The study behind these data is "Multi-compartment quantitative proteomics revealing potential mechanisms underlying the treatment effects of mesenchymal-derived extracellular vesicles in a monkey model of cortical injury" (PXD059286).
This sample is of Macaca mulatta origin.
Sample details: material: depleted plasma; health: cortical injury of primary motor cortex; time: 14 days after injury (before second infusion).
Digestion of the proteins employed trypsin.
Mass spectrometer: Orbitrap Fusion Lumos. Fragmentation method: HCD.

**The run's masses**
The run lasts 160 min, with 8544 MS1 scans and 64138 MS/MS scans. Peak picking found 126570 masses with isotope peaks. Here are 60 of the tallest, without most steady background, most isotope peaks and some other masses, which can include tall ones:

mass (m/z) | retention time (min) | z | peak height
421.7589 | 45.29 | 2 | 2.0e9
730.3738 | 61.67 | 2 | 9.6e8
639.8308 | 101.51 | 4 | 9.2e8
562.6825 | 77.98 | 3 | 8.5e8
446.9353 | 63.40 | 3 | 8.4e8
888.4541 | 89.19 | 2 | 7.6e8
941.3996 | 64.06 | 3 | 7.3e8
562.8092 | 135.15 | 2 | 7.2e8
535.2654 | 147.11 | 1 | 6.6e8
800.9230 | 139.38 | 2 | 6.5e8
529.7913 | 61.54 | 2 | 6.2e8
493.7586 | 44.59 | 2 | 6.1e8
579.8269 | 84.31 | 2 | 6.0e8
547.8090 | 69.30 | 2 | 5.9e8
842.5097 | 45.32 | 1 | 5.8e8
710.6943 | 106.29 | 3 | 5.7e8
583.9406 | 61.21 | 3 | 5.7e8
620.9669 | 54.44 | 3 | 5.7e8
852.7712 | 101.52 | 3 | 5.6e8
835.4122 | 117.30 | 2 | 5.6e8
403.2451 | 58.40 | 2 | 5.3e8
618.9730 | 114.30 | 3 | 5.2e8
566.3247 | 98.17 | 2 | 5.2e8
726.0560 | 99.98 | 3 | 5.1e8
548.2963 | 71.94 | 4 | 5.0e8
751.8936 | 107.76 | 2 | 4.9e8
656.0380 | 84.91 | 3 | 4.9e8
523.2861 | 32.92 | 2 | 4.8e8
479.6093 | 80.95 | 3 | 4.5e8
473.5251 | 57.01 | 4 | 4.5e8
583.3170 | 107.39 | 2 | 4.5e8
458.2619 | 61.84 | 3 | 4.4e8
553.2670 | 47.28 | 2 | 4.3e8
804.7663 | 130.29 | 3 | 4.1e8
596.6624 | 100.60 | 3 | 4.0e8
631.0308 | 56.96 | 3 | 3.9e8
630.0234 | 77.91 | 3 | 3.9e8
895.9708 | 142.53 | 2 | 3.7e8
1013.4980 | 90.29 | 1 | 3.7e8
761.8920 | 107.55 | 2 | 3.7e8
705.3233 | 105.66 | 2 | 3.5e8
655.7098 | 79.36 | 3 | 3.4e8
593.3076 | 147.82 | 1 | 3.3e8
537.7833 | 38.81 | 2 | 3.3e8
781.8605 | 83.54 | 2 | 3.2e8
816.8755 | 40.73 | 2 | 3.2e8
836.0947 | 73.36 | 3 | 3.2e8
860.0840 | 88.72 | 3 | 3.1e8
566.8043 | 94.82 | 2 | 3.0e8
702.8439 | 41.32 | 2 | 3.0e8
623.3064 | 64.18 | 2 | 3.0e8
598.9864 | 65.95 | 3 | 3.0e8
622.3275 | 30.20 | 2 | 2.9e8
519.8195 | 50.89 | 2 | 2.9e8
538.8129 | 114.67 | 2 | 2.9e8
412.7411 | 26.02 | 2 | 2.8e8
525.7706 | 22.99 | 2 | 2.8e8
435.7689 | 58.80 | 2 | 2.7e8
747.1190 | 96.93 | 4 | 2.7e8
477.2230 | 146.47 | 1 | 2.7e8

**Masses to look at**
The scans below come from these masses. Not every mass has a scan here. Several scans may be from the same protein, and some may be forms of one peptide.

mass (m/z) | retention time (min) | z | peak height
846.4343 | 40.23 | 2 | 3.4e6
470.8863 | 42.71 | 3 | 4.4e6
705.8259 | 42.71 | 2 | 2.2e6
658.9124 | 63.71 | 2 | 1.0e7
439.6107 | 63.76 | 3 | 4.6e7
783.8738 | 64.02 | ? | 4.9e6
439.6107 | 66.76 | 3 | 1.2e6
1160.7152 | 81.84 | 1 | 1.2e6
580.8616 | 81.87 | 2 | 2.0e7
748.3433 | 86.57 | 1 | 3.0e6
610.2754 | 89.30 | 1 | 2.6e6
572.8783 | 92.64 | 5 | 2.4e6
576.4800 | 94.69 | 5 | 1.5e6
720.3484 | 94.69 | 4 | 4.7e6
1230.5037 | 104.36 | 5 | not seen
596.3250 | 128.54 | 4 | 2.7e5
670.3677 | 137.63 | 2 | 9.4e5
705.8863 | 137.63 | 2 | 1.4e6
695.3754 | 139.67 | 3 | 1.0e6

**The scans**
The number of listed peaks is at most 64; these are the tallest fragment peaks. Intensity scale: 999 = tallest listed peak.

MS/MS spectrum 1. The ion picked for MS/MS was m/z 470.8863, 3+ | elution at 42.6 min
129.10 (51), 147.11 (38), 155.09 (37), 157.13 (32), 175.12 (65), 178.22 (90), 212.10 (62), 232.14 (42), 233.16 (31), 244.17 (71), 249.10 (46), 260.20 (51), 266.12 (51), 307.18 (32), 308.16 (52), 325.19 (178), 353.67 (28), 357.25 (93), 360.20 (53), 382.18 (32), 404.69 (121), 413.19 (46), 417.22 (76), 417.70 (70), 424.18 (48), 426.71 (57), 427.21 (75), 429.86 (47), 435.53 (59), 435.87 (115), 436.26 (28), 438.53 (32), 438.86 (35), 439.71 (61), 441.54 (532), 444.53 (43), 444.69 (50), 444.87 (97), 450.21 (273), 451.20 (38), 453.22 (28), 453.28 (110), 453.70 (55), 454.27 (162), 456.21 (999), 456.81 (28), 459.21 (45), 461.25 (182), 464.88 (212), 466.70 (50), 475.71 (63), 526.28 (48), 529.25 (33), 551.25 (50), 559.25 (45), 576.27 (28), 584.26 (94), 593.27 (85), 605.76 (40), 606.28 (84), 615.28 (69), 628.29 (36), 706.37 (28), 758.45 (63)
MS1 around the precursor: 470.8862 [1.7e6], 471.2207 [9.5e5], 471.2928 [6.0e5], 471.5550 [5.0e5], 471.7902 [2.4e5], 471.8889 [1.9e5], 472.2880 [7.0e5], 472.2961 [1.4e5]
What each peak is: 175.12 [y1+], 232.14 [y2+], 360.20 [y3+], 461.25 [y4+], 266.12 [b2+], 413.19 [b3+], 526.28 [b4+], 475.71 [b8++], 628.29 [y11-H2O++], 249.10 [b2-NH3+], 466.70 [b8-H2O++], 464.88 [precursor-H2O+++]
Best match: HQFLLTGDTQGR + a calcium ion in place of two protons (+37.947 Da) (site open) 90%
Source protein: Alpha-1-B glycoprotein (A1BG, F7FJQ0)

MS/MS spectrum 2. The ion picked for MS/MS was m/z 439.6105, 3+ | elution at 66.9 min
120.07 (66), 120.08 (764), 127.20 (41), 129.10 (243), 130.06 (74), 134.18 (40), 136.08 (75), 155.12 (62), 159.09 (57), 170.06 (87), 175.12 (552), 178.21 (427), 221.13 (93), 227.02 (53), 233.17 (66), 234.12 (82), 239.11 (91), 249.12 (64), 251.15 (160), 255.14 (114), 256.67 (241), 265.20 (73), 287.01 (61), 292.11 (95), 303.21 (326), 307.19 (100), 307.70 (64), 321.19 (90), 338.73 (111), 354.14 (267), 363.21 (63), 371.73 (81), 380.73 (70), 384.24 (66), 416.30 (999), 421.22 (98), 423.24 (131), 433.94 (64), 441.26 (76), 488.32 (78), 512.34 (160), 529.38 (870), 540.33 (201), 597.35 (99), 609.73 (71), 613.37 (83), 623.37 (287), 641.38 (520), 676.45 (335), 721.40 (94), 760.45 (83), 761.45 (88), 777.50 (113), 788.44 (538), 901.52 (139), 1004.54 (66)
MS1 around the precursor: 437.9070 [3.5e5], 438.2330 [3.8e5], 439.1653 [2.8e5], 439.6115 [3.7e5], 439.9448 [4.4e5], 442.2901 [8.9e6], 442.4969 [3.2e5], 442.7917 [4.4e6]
What each peak is: 175.12 [y1+], 303.21 [y2+], 416.30 [y3+], 529.38 [y4+], 265.20 [y4++], 676.45 [y5+], 338.73 [y5++], 777.50 [y6+], 384.24 [b4+], 441.26 [b5+], 540.33 [b6+], 641.38 [b7+], 321.19 [b7++], 788.44 [b8+], 901.52 [b9+], 623.37 [b7-H2O+], 760.45 [a8+], 433.94 [precursor-NH3+++], 221.13 [internal-TF-CO], 249.12 [internal-TF], 120.08 [F immonium]
Best match: GGLRGVTFLLKR 99%
Source protein: Alpha-1-B glycoprotein (A1BG, F7FJQ0)

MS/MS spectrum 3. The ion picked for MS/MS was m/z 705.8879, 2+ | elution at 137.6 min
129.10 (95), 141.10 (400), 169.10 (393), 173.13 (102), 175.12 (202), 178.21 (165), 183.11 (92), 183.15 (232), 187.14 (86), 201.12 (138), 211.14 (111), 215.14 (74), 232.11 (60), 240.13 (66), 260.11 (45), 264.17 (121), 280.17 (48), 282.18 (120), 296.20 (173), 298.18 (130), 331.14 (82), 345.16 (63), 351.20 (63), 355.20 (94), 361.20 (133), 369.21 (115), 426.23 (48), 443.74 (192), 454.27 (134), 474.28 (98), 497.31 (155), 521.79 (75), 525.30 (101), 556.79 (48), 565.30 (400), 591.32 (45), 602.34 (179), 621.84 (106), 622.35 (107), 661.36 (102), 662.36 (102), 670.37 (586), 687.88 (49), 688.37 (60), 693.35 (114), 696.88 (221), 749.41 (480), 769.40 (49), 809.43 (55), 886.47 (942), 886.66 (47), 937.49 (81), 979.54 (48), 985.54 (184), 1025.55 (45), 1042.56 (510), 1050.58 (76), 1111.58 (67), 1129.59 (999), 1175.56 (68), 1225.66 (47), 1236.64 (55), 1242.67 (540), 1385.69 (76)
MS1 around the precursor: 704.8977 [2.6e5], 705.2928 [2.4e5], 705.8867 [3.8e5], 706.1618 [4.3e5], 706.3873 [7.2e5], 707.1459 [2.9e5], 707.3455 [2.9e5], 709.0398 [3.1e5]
What each peak is: 175.12 [y1+], 361.20 [y2+], 474.28 [y3+], 602.34 [y4+], 749.41 [y5+], 886.47 [y6+], 443.74 [y6++], 985.54 [y7+], 1042.56 [y8+], 521.79 [y8++], 1129.59 [y9+], 565.30 [y9++], 1242.67 [y10+], 621.84 [y10++], 670.37 [y11++], 169.10 [b2+], 282.18 [b3+], 369.21 [b4+], 426.23 [b5+], 525.30 [b6+], 662.36 [b7+], 809.43 [b8+], 937.49 [b9+], 1050.58 [b10+], 1236.64 [b11+], 1111.58 [y9-H2O+], 661.36 [y11-H2O++], 264.17 [b3-H2O+], 351.20 [b4-H2O+], 141.10 [a2+], 497.31 [a6+], 696.88 [precursor-H2O++], 173.13 [internal-LS-CO], 183.11 [internal-LS-H2O], 183.15 [internal-PL-CO], 201.12 [internal-LS], 211.14 [internal-PL], 280.17 [internal-PLS-H2O], 298.18 [internal-PLS], 355.20 [internal-PLSG], 454.27 [internal-PLSGV], 591.32 [internal-PLSGVH], 622.35 [y10++ isotope]
Best match: APLSGVHFQLWR 99%
Source protein: Alpha-1-B glycoprotein (A1BG, F7FJQ0)

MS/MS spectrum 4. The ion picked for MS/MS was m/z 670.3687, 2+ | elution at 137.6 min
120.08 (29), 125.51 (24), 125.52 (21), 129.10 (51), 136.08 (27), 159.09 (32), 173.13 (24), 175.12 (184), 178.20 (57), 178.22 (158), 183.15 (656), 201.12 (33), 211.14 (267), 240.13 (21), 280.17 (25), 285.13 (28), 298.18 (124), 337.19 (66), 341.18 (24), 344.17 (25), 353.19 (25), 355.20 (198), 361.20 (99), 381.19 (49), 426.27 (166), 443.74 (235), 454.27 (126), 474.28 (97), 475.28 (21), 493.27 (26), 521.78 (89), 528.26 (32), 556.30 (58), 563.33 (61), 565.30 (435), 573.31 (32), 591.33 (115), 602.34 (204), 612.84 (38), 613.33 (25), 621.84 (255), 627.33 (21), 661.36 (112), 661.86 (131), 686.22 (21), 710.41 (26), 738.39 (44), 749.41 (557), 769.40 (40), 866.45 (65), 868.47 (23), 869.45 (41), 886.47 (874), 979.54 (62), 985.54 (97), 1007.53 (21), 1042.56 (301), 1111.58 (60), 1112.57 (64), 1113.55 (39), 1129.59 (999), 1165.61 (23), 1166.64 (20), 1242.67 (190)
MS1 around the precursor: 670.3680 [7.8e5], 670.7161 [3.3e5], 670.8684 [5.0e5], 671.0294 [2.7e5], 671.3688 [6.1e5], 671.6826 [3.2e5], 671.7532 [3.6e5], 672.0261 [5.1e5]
Compared with scan 3, this peptide measures about 71.04 Da lighter. The two peak together, so the shorter may have broken off the longer in the ion source. Recurring here: scan 3's y6++, y7+, y8+, y8++, y9+, y9++, y10+ and y10++. Moved by the same mass: that scan's b3+ to 211.14 (b2+ here), b4+ to 298.18 (b3+ here), b5+ to 355.20 (b4+ here), b6+ to 454.27 (b5+ here), b7+ to 591.33 (b6+ here).
What each peak is: 175.12 [y1+], 361.20 [y2+], 474.28 [y3+], 602.34 [y4+], 749.41 [y5+], 886.47 [y6+], 443.74 [y6++], 985.54 [y7+], 493.27 [y7++], 1042.56 [y8+], 521.78 [y8++], 1129.59 [y9+], 565.30 [y9++], 1242.67 [y10+], 621.84 [y10++], 211.14 [b2+], 298.18 [b3+], 355.20 [b4+], 454.27 [b5+], 591.33 [b6+], 738.39 [b7+], 866.45 [b8+], 979.54 [b9+], 1165.61 [b10+], 344.17 [y2-NH3+], 1111.58 [y9-H2O+], 1112.57 [y9-NH3+], 556.30 [y9-H2O++], 612.84 [y10-H2O++], 613.33 [y10-NH3++], 280.17 [b3-H2O+], 337.19 [b4-H2O+], 573.31 [b6-H2O+], 183.15 [a2+], 426.27 [a5+], 563.33 [a6+], 661.36 [precursor-H2O++], 173.13 [internal-LS-CO], 201.12 [internal-LS], 285.13 [internal-HF], 381.19 [internal-SGVH], 120.08 [F immonium], 159.09 [W immonium], 661.86 [precursor-H2O++ isotope]
Best match: PLSGVHFQLWR 99%
Source protein: Alpha-1-B glycoprotein (A1BG, F7FJQ0)

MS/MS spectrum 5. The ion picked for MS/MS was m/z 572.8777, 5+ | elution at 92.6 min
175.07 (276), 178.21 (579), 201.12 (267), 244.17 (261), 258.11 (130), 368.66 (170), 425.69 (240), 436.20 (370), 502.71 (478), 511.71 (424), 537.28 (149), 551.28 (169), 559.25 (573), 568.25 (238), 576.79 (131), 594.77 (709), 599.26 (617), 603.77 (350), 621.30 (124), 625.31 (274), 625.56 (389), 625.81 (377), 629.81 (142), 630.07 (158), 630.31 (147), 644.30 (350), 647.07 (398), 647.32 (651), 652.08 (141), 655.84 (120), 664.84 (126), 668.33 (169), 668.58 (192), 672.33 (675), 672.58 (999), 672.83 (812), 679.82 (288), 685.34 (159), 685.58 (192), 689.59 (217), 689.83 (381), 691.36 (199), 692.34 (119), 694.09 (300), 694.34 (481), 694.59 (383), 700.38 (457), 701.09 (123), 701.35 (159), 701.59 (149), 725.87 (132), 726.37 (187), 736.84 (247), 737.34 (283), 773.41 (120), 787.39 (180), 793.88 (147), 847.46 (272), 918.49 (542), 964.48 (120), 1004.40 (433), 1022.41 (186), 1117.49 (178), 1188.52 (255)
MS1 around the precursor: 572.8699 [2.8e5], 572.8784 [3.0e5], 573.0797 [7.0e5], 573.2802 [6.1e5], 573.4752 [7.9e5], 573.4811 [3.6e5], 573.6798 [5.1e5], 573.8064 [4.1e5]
What each peak is: no assignments
Best match: unknown

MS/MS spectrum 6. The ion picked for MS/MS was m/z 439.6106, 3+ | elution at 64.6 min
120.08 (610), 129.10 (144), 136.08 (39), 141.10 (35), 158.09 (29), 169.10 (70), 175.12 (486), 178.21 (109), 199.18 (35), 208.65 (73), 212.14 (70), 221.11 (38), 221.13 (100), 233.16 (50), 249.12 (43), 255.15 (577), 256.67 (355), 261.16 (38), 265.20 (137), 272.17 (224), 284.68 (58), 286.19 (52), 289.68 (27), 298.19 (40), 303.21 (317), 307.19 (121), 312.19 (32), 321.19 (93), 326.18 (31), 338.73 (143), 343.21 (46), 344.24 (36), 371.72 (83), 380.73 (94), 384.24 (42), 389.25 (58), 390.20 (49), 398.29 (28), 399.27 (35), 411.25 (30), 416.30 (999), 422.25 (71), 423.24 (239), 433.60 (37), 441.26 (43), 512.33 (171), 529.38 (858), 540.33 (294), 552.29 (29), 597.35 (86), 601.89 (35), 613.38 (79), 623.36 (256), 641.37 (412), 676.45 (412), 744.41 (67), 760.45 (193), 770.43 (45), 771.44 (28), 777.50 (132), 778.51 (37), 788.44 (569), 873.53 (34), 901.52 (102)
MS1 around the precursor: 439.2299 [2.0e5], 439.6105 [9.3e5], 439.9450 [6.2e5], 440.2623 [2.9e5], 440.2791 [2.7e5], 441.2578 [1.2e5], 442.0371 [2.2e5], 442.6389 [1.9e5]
Same precursor as scan 2, but 2 min earlier. Shared peaks include that scan's y1+, y2+, y3+, y4+, y4++, y5+, y5++ and y6+.
What each peak is: 175.12 [y1+], 303.21 [y2+], 416.30 [y3+], 208.65 [y3++], 529.38 [y4+], 265.20 [y4++], 676.45 [y5+], 338.73 [y5++], 777.50 [y6+], 389.25 [y6++], 601.89 [y10++], 384.24 [b4+], 441.26 [b5+], 221.13 [b5++], 540.33 [b6+], 641.37 [b7+], 321.19 [b7++], 788.44 [b8+], 901.52 [b9+], 158.09 [y1-NH3+], 286.19 [y2-NH3+], 398.29 [y3-H2O+], 399.27 [y3-NH3+], 623.36 [b7-H2O+], 312.19 [b7-H2O++], 770.43 [b8-H2O+], 512.33 [a6+], 613.38 [a7+], 760.45 [a8+], 873.53 [a9+], 433.60 [precursor-H2O+++], 233.16 [internal-FL-CO], 249.12 [internal-TF], 261.16 [internal-FL], 120.08 [F immonium]
Best match: GGLRGVTFLLKR 99%
Source protein: Alpha-1-B glycoprotein (A1BG, F7FJQ0)

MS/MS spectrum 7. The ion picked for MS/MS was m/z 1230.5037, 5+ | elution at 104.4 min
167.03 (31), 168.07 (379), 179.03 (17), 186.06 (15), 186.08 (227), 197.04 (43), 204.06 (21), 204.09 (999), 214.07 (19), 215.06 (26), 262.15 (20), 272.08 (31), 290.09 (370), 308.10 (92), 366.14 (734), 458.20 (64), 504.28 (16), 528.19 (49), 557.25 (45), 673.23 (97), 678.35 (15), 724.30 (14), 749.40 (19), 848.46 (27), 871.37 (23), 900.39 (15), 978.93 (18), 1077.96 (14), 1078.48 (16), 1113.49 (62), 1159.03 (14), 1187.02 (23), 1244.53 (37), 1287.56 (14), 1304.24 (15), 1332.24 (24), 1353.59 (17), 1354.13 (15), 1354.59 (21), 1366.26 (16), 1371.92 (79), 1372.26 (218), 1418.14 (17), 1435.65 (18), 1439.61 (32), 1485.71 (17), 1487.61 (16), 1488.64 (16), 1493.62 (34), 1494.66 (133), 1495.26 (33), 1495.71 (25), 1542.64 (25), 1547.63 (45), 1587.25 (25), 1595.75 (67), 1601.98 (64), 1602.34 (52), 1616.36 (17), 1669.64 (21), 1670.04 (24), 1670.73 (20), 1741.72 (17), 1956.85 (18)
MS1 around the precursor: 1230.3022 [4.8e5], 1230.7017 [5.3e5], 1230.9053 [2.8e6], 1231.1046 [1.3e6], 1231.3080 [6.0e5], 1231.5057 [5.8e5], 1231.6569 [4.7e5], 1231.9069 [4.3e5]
What each peak is: 1956.85 [y17+], 978.93 [y17++], 458.20 [b4+], 724.30 [b6+], 871.37 [b7+], 1113.49 [b9+], 557.25 [b9++], 1244.53 [b10+], 1077.96 [b19++], 1187.02 [b21++], 1353.59 [b24++], 168.07 [ox HexNAc-2H2O], 186.08 [ox HexNAc-H2O], 204.09 [ox HexNAc], 290.09 [ox NeuGc-H2O], 308.10 [ox NeuGc], 366.14 [ox HexHexNAc], 528.19 [ox Hex2HexNAc], 1304.24 [Y0+++], 1371.92 [Y1+++], 1439.61 [Y2+++], 1372.26 [Y1+++ isotope]
Best match: REGDHEFLEMPEAQEGVEAAFPVHQAGN[Glycan:HexNAc4Hex5NeuGc2]YSC[Carbamidomethyl]SYR via the M+1 peak 90%
Source protein: Alpha-1-B glycoprotein (A1BG, F7FJQ0)

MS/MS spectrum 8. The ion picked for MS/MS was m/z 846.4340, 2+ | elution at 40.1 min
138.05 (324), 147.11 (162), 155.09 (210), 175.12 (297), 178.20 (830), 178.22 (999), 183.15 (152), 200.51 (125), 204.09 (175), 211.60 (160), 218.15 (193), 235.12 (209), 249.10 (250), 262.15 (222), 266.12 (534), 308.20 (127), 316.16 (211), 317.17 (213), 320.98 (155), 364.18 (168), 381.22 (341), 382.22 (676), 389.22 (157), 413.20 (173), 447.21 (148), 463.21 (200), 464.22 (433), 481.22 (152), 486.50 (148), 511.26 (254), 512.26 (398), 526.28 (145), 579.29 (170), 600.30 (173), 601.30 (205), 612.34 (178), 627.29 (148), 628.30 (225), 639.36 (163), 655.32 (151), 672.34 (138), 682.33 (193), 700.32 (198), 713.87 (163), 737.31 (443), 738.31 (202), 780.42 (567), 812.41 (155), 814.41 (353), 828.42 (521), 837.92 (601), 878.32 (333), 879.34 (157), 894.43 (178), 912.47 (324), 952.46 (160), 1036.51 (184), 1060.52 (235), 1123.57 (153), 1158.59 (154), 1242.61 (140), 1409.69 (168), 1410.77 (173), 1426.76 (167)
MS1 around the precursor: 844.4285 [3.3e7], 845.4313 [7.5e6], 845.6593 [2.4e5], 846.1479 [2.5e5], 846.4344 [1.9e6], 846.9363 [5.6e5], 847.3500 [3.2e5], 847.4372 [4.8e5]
Compared with scan 1, this peptide measures about 281.22 Da heavier. Shared peaks include scan 1's b2+, b3+, b4+ and y1+.
What each peak is: 175.12 [y1+], 780.42 [y6+], 952.46 [y8+], 1426.76 [y12+], 713.87 [y12++], 266.12 [b2+], 413.20 [b3+], 526.28 [b4+], 639.36 [b5+], 912.47 [b8+], 249.10 [b2-NH3+], 894.43 [b8-H2O+], 1123.57 [b10-H2O+], 837.92 [precursor-NH3++]
Best match: HQFLLTGDTQGRYR 99%
Source protein: Alpha-1-B glycoprotein (A1BG, F7FJQ0)

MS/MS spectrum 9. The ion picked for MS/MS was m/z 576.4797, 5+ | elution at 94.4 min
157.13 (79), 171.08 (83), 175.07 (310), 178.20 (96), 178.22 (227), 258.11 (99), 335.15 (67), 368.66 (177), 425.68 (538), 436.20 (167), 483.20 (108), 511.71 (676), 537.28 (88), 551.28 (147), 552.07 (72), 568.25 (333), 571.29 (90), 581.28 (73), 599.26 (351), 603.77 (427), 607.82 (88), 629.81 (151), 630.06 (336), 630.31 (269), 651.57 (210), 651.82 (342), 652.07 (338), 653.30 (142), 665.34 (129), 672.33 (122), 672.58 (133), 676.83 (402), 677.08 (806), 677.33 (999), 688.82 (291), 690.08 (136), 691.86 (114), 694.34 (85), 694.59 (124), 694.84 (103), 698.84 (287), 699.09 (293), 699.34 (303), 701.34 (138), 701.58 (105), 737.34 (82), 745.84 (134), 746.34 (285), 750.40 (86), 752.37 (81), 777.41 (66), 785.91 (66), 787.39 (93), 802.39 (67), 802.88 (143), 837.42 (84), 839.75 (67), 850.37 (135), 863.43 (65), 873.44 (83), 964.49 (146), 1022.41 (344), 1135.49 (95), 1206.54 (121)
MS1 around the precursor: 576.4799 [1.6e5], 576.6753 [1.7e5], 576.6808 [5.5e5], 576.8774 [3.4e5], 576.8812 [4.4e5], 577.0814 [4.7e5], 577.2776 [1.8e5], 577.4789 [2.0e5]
What each peak is: 335.15 [y2+], 436.20 [y3+], 599.26 [y4+], 368.66 [y5++], 850.37 [y7+], 425.68 [y7++], 483.20 [y8++], 1022.41 [y9+], 511.71 [y9++], 1135.49 [y10+], 568.25 [y10++], 1206.54 [y11+], 603.77 [y11++], 653.30 [y12++], 688.82 [y13++], 745.84 [y14++], 802.39 [y15++], 175.07 [b2+], 787.39 [b14++], 737.34 [y14-NH3++], 258.11 [b3-H2O+], 863.43 [b16-H2O++]
Best match: SSTSPDRIFFHLNAVALGDGGHYTC[Carbamidomethyl]R 99%
Source protein: Alpha-1-B glycoprotein (A1BG, F7FJQ0)

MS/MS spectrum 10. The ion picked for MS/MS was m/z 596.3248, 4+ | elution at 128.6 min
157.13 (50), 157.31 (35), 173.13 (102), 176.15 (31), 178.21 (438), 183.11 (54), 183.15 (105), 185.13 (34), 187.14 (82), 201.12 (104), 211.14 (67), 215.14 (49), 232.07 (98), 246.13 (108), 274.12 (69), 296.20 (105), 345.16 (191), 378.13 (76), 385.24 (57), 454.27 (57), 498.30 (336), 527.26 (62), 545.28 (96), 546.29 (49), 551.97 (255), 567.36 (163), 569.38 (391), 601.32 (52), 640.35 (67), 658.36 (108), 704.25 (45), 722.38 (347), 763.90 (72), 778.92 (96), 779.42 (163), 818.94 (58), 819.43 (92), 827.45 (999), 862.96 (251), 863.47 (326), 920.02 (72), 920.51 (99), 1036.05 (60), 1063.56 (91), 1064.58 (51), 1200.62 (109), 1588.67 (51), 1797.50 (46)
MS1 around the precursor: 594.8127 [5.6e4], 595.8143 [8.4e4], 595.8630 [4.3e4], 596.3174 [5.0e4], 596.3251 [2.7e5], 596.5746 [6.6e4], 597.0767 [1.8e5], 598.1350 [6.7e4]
What each peak is: 1063.56 [y8+], 1200.62 [y9+], 722.38 [y12++], 778.92 [y13++], 827.45 [y14++], 551.97 [y14+++], 862.96 [y15++], 201.12 [b2+], 385.24 [b4+], 545.28 [b5+], 658.36 [b6+], 818.94 [y14-NH3++], 183.11 [b2-H2O+], 296.20 [b3-H2O+], 527.26 [b5-H2O+], 640.35 [b6-H2O+], 173.13 [a2+], 157.13 [internal-LA-CO], 183.15 [internal-PL-CO], 185.13 [internal-LA], 187.14 [internal-TL-CO], 211.14 [internal-PL], 215.14 [internal-TL], 232.07 [internal-AC[Carbamidomethyl]], 246.13 [internal-C[Carbamidomethyl]L-CO], 274.12 [internal-C[Carbamidomethyl]L], 345.16 [internal-LAC[Carbamidomethyl]], 454.27 [internal-PLSGV], 779.42 [y13++ isotope], 819.43 [y14-NH3++ isotope], 863.47 [y15++ isotope]
Best match: VTLAC[Carbamidomethyl]LAPLSGVHFQLWRGEK 90%
Source protein: Alpha-1-B glycoprotein (A1BG, F7FJQ0)

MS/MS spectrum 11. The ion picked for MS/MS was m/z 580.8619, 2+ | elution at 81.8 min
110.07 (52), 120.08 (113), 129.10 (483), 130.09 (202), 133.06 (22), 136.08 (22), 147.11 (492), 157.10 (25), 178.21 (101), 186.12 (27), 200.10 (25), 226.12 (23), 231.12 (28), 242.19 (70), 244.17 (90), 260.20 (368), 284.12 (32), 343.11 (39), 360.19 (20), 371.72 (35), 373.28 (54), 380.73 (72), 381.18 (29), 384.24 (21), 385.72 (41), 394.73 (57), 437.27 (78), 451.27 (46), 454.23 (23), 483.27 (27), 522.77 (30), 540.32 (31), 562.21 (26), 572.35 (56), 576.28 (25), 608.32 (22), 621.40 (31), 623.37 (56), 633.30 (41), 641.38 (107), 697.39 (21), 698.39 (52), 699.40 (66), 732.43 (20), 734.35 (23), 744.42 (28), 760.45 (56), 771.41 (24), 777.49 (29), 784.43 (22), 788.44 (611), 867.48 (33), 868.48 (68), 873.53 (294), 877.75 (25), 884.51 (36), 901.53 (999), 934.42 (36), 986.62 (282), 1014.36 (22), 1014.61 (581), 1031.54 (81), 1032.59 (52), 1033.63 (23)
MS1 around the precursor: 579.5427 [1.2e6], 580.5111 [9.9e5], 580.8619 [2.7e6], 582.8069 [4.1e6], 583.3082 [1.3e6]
Against scan 2, the neutral mass is about 156.10 Da lighter. The peaks in common include that scan's b4+, b6+, b7+, b8+ and b9+. Moved by the same mass: scan 2's y2+ to 147.11 (y1+ here), y3+ to 260.20 (y2+ here), y4+ to 373.28 (y3+ here), y6+ to 621.40 (y5+ here).
What each peak is: 147.11 [y1+], 260.20 [y2+], 373.28 [y3+], 621.40 [y5+], 777.49 [y7+], 384.24 [b4+], 540.32 [b6+], 641.38 [b7+], 788.44 [b8+], 394.73 [b8++], 901.53 [b9+], 451.27 [b9++], 1014.61 [b10+], 129.10 [y1-H2O+], 130.09 [y1-NH3+], 242.19 [y2-H2O+], 623.37 [b7-H2O+], 771.41 [b8-NH3+], 385.72 [b8-H2O++], 760.45 [a8+], 873.53 [a9+], 986.62 [a10+], 572.35 [precursor-NH3++], 157.10 [internal-GV], 120.08 [F immonium]
Best match: GGLRGVTFLLK 99%
Source protein: Alpha-1-B glycoprotein (A1BG, F7FJQ0)

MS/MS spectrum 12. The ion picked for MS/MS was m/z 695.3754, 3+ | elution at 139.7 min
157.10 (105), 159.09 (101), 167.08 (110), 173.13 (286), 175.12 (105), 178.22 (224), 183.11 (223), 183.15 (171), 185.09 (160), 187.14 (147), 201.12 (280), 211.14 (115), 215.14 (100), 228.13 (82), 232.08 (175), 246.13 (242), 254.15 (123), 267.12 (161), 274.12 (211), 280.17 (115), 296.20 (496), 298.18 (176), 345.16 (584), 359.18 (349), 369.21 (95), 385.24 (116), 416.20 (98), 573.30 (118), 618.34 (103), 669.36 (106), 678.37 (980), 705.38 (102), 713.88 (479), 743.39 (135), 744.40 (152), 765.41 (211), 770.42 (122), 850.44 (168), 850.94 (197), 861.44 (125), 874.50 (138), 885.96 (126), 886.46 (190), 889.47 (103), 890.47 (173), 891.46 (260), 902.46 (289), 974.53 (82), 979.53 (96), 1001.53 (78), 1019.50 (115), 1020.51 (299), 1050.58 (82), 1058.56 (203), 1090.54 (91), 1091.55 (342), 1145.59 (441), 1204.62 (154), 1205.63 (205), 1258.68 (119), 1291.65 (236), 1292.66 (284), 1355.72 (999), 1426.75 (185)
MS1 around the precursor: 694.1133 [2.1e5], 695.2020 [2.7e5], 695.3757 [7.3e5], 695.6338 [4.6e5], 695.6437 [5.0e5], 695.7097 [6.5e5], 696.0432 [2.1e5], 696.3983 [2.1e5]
Relative to scan 10, the neutral mass is about 298.17 Da lighter. The peaks in common include that scan's b2+ and b4+. Moved by the same mass, divided by the ion's charge: that scan's y8+ to 765.41 (y5+ here), y9+ to 902.46 (y6+ here), y12++ to 573.30 (y9++ here), y14++ to 678.37 (y11++ here), y15++ to 713.88 (y12++ here).
What each peak is: 175.12 [y1+], 618.34 [y4+], 765.41 [y5+], 902.46 [y6+], 1001.53 [y7+], 1058.56 [y8+], 1145.59 [y9+], 573.30 [y9++], 1258.68 [y10+], 1355.72 [y11+], 678.37 [y11++], 1426.75 [y12+], 713.88 [y12++], 770.42 [y13++], 850.44 [y14++], 885.96 [y15++], 201.12 [b2+], 385.24 [b4+], 359.18 [y2-H2O+], 669.36 [y11-H2O++], 705.38 [y12-NH3++], 183.11 [b2-H2O+], 296.20 [b3-H2O+], 173.13 [a2+], 157.10 [internal-GV], 183.15 [internal-PL-CO], 187.14 [internal-TL-CO], 211.14 [internal-PL], 215.14 [internal-TL], 232.08 [internal-AC[Carbamidomethyl]], 246.13 [internal-C[Carbamidomethyl]L-CO], 274.12 [internal-C[Carbamidomethyl]L], 280.17 [internal-PLS-H2O], 298.18 [internal-PLS], 345.16 [internal-LAC[Carbamidomethyl]], 369.21 [internal-APLS], 416.20 [internal-AC[Carbamidomethyl]LA], 159.09 [W immonium], 850.94 [y14++ isotope], 886.46 [y15++ isotope]
Best match: VTLAC[Carbamidomethyl]LAPLSGVHFQLW[Oxidation]R 70%
Source protein: Alpha-1-B glycoprotein (A1BG, F7FJQ0), if the peptide is right

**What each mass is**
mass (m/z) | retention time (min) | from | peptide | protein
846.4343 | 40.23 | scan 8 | HQFLLTGDTQGRYR | A1BG
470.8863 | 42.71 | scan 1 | HQFLLTGDTQGR with a calcium ion in place of two protons (+37.947 Da); the site is not settled | A1BG
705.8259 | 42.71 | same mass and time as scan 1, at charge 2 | HQFLLTGDTQGR, carrying a calcium ion in place of two protons (+37.947 Da) at an undetermined site | A1BG
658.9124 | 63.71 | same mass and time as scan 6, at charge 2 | GGLRGVTFLLKR | A1BG
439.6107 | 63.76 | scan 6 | GGLRGVTFLLKR | A1BG
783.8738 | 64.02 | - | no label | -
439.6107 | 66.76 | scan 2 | GGLRGVTFLLKR | A1BG
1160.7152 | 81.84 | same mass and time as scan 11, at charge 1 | GGLRGVTFLLK | A1BG
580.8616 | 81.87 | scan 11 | GGLRGVTFLLK | A1BG
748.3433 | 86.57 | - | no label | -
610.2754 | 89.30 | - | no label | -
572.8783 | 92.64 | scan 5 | no label | -
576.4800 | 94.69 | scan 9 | SSTSPDRIFFHLNAVALGDGGHYTC[Carbamidomethyl]R | A1BG
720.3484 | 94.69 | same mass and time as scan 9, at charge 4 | SSTSPDRIFFHLNAVALGDGGHYTC[Carbamidomethyl]R | A1BG
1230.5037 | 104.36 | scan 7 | REGDHEFLEMPEAQEGVEAAFPVHQAGN[Glycan:HexNAc4Hex5NeuGc2]YSC[Carbamidomethyl]SYR via the M+1 peak | A1BG
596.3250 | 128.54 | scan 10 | VTLAC[Carbamidomethyl]LAPLSGVHFQLWRGEK | A1BG
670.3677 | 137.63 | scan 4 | PLSGVHFQLWR | A1BG
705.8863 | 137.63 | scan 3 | APLSGVHFQLWR | A1BG
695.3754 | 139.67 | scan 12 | VTLAC[Carbamidomethyl]LAPLSGVHFQLW[Oxidation]R (uncertain) | A1BG, if the peptide is right

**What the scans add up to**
- Scans 1, 2, 3, 4, 6, 7, 8, 9, 10 and 11: 9 peptides of Alpha-1-B glycoprotein (A1BG, F7FJQ0). These scans cover residues 127-140, 189-233, 276-296 and 303-328 of its 549 residues. Scan 12 may belong here too.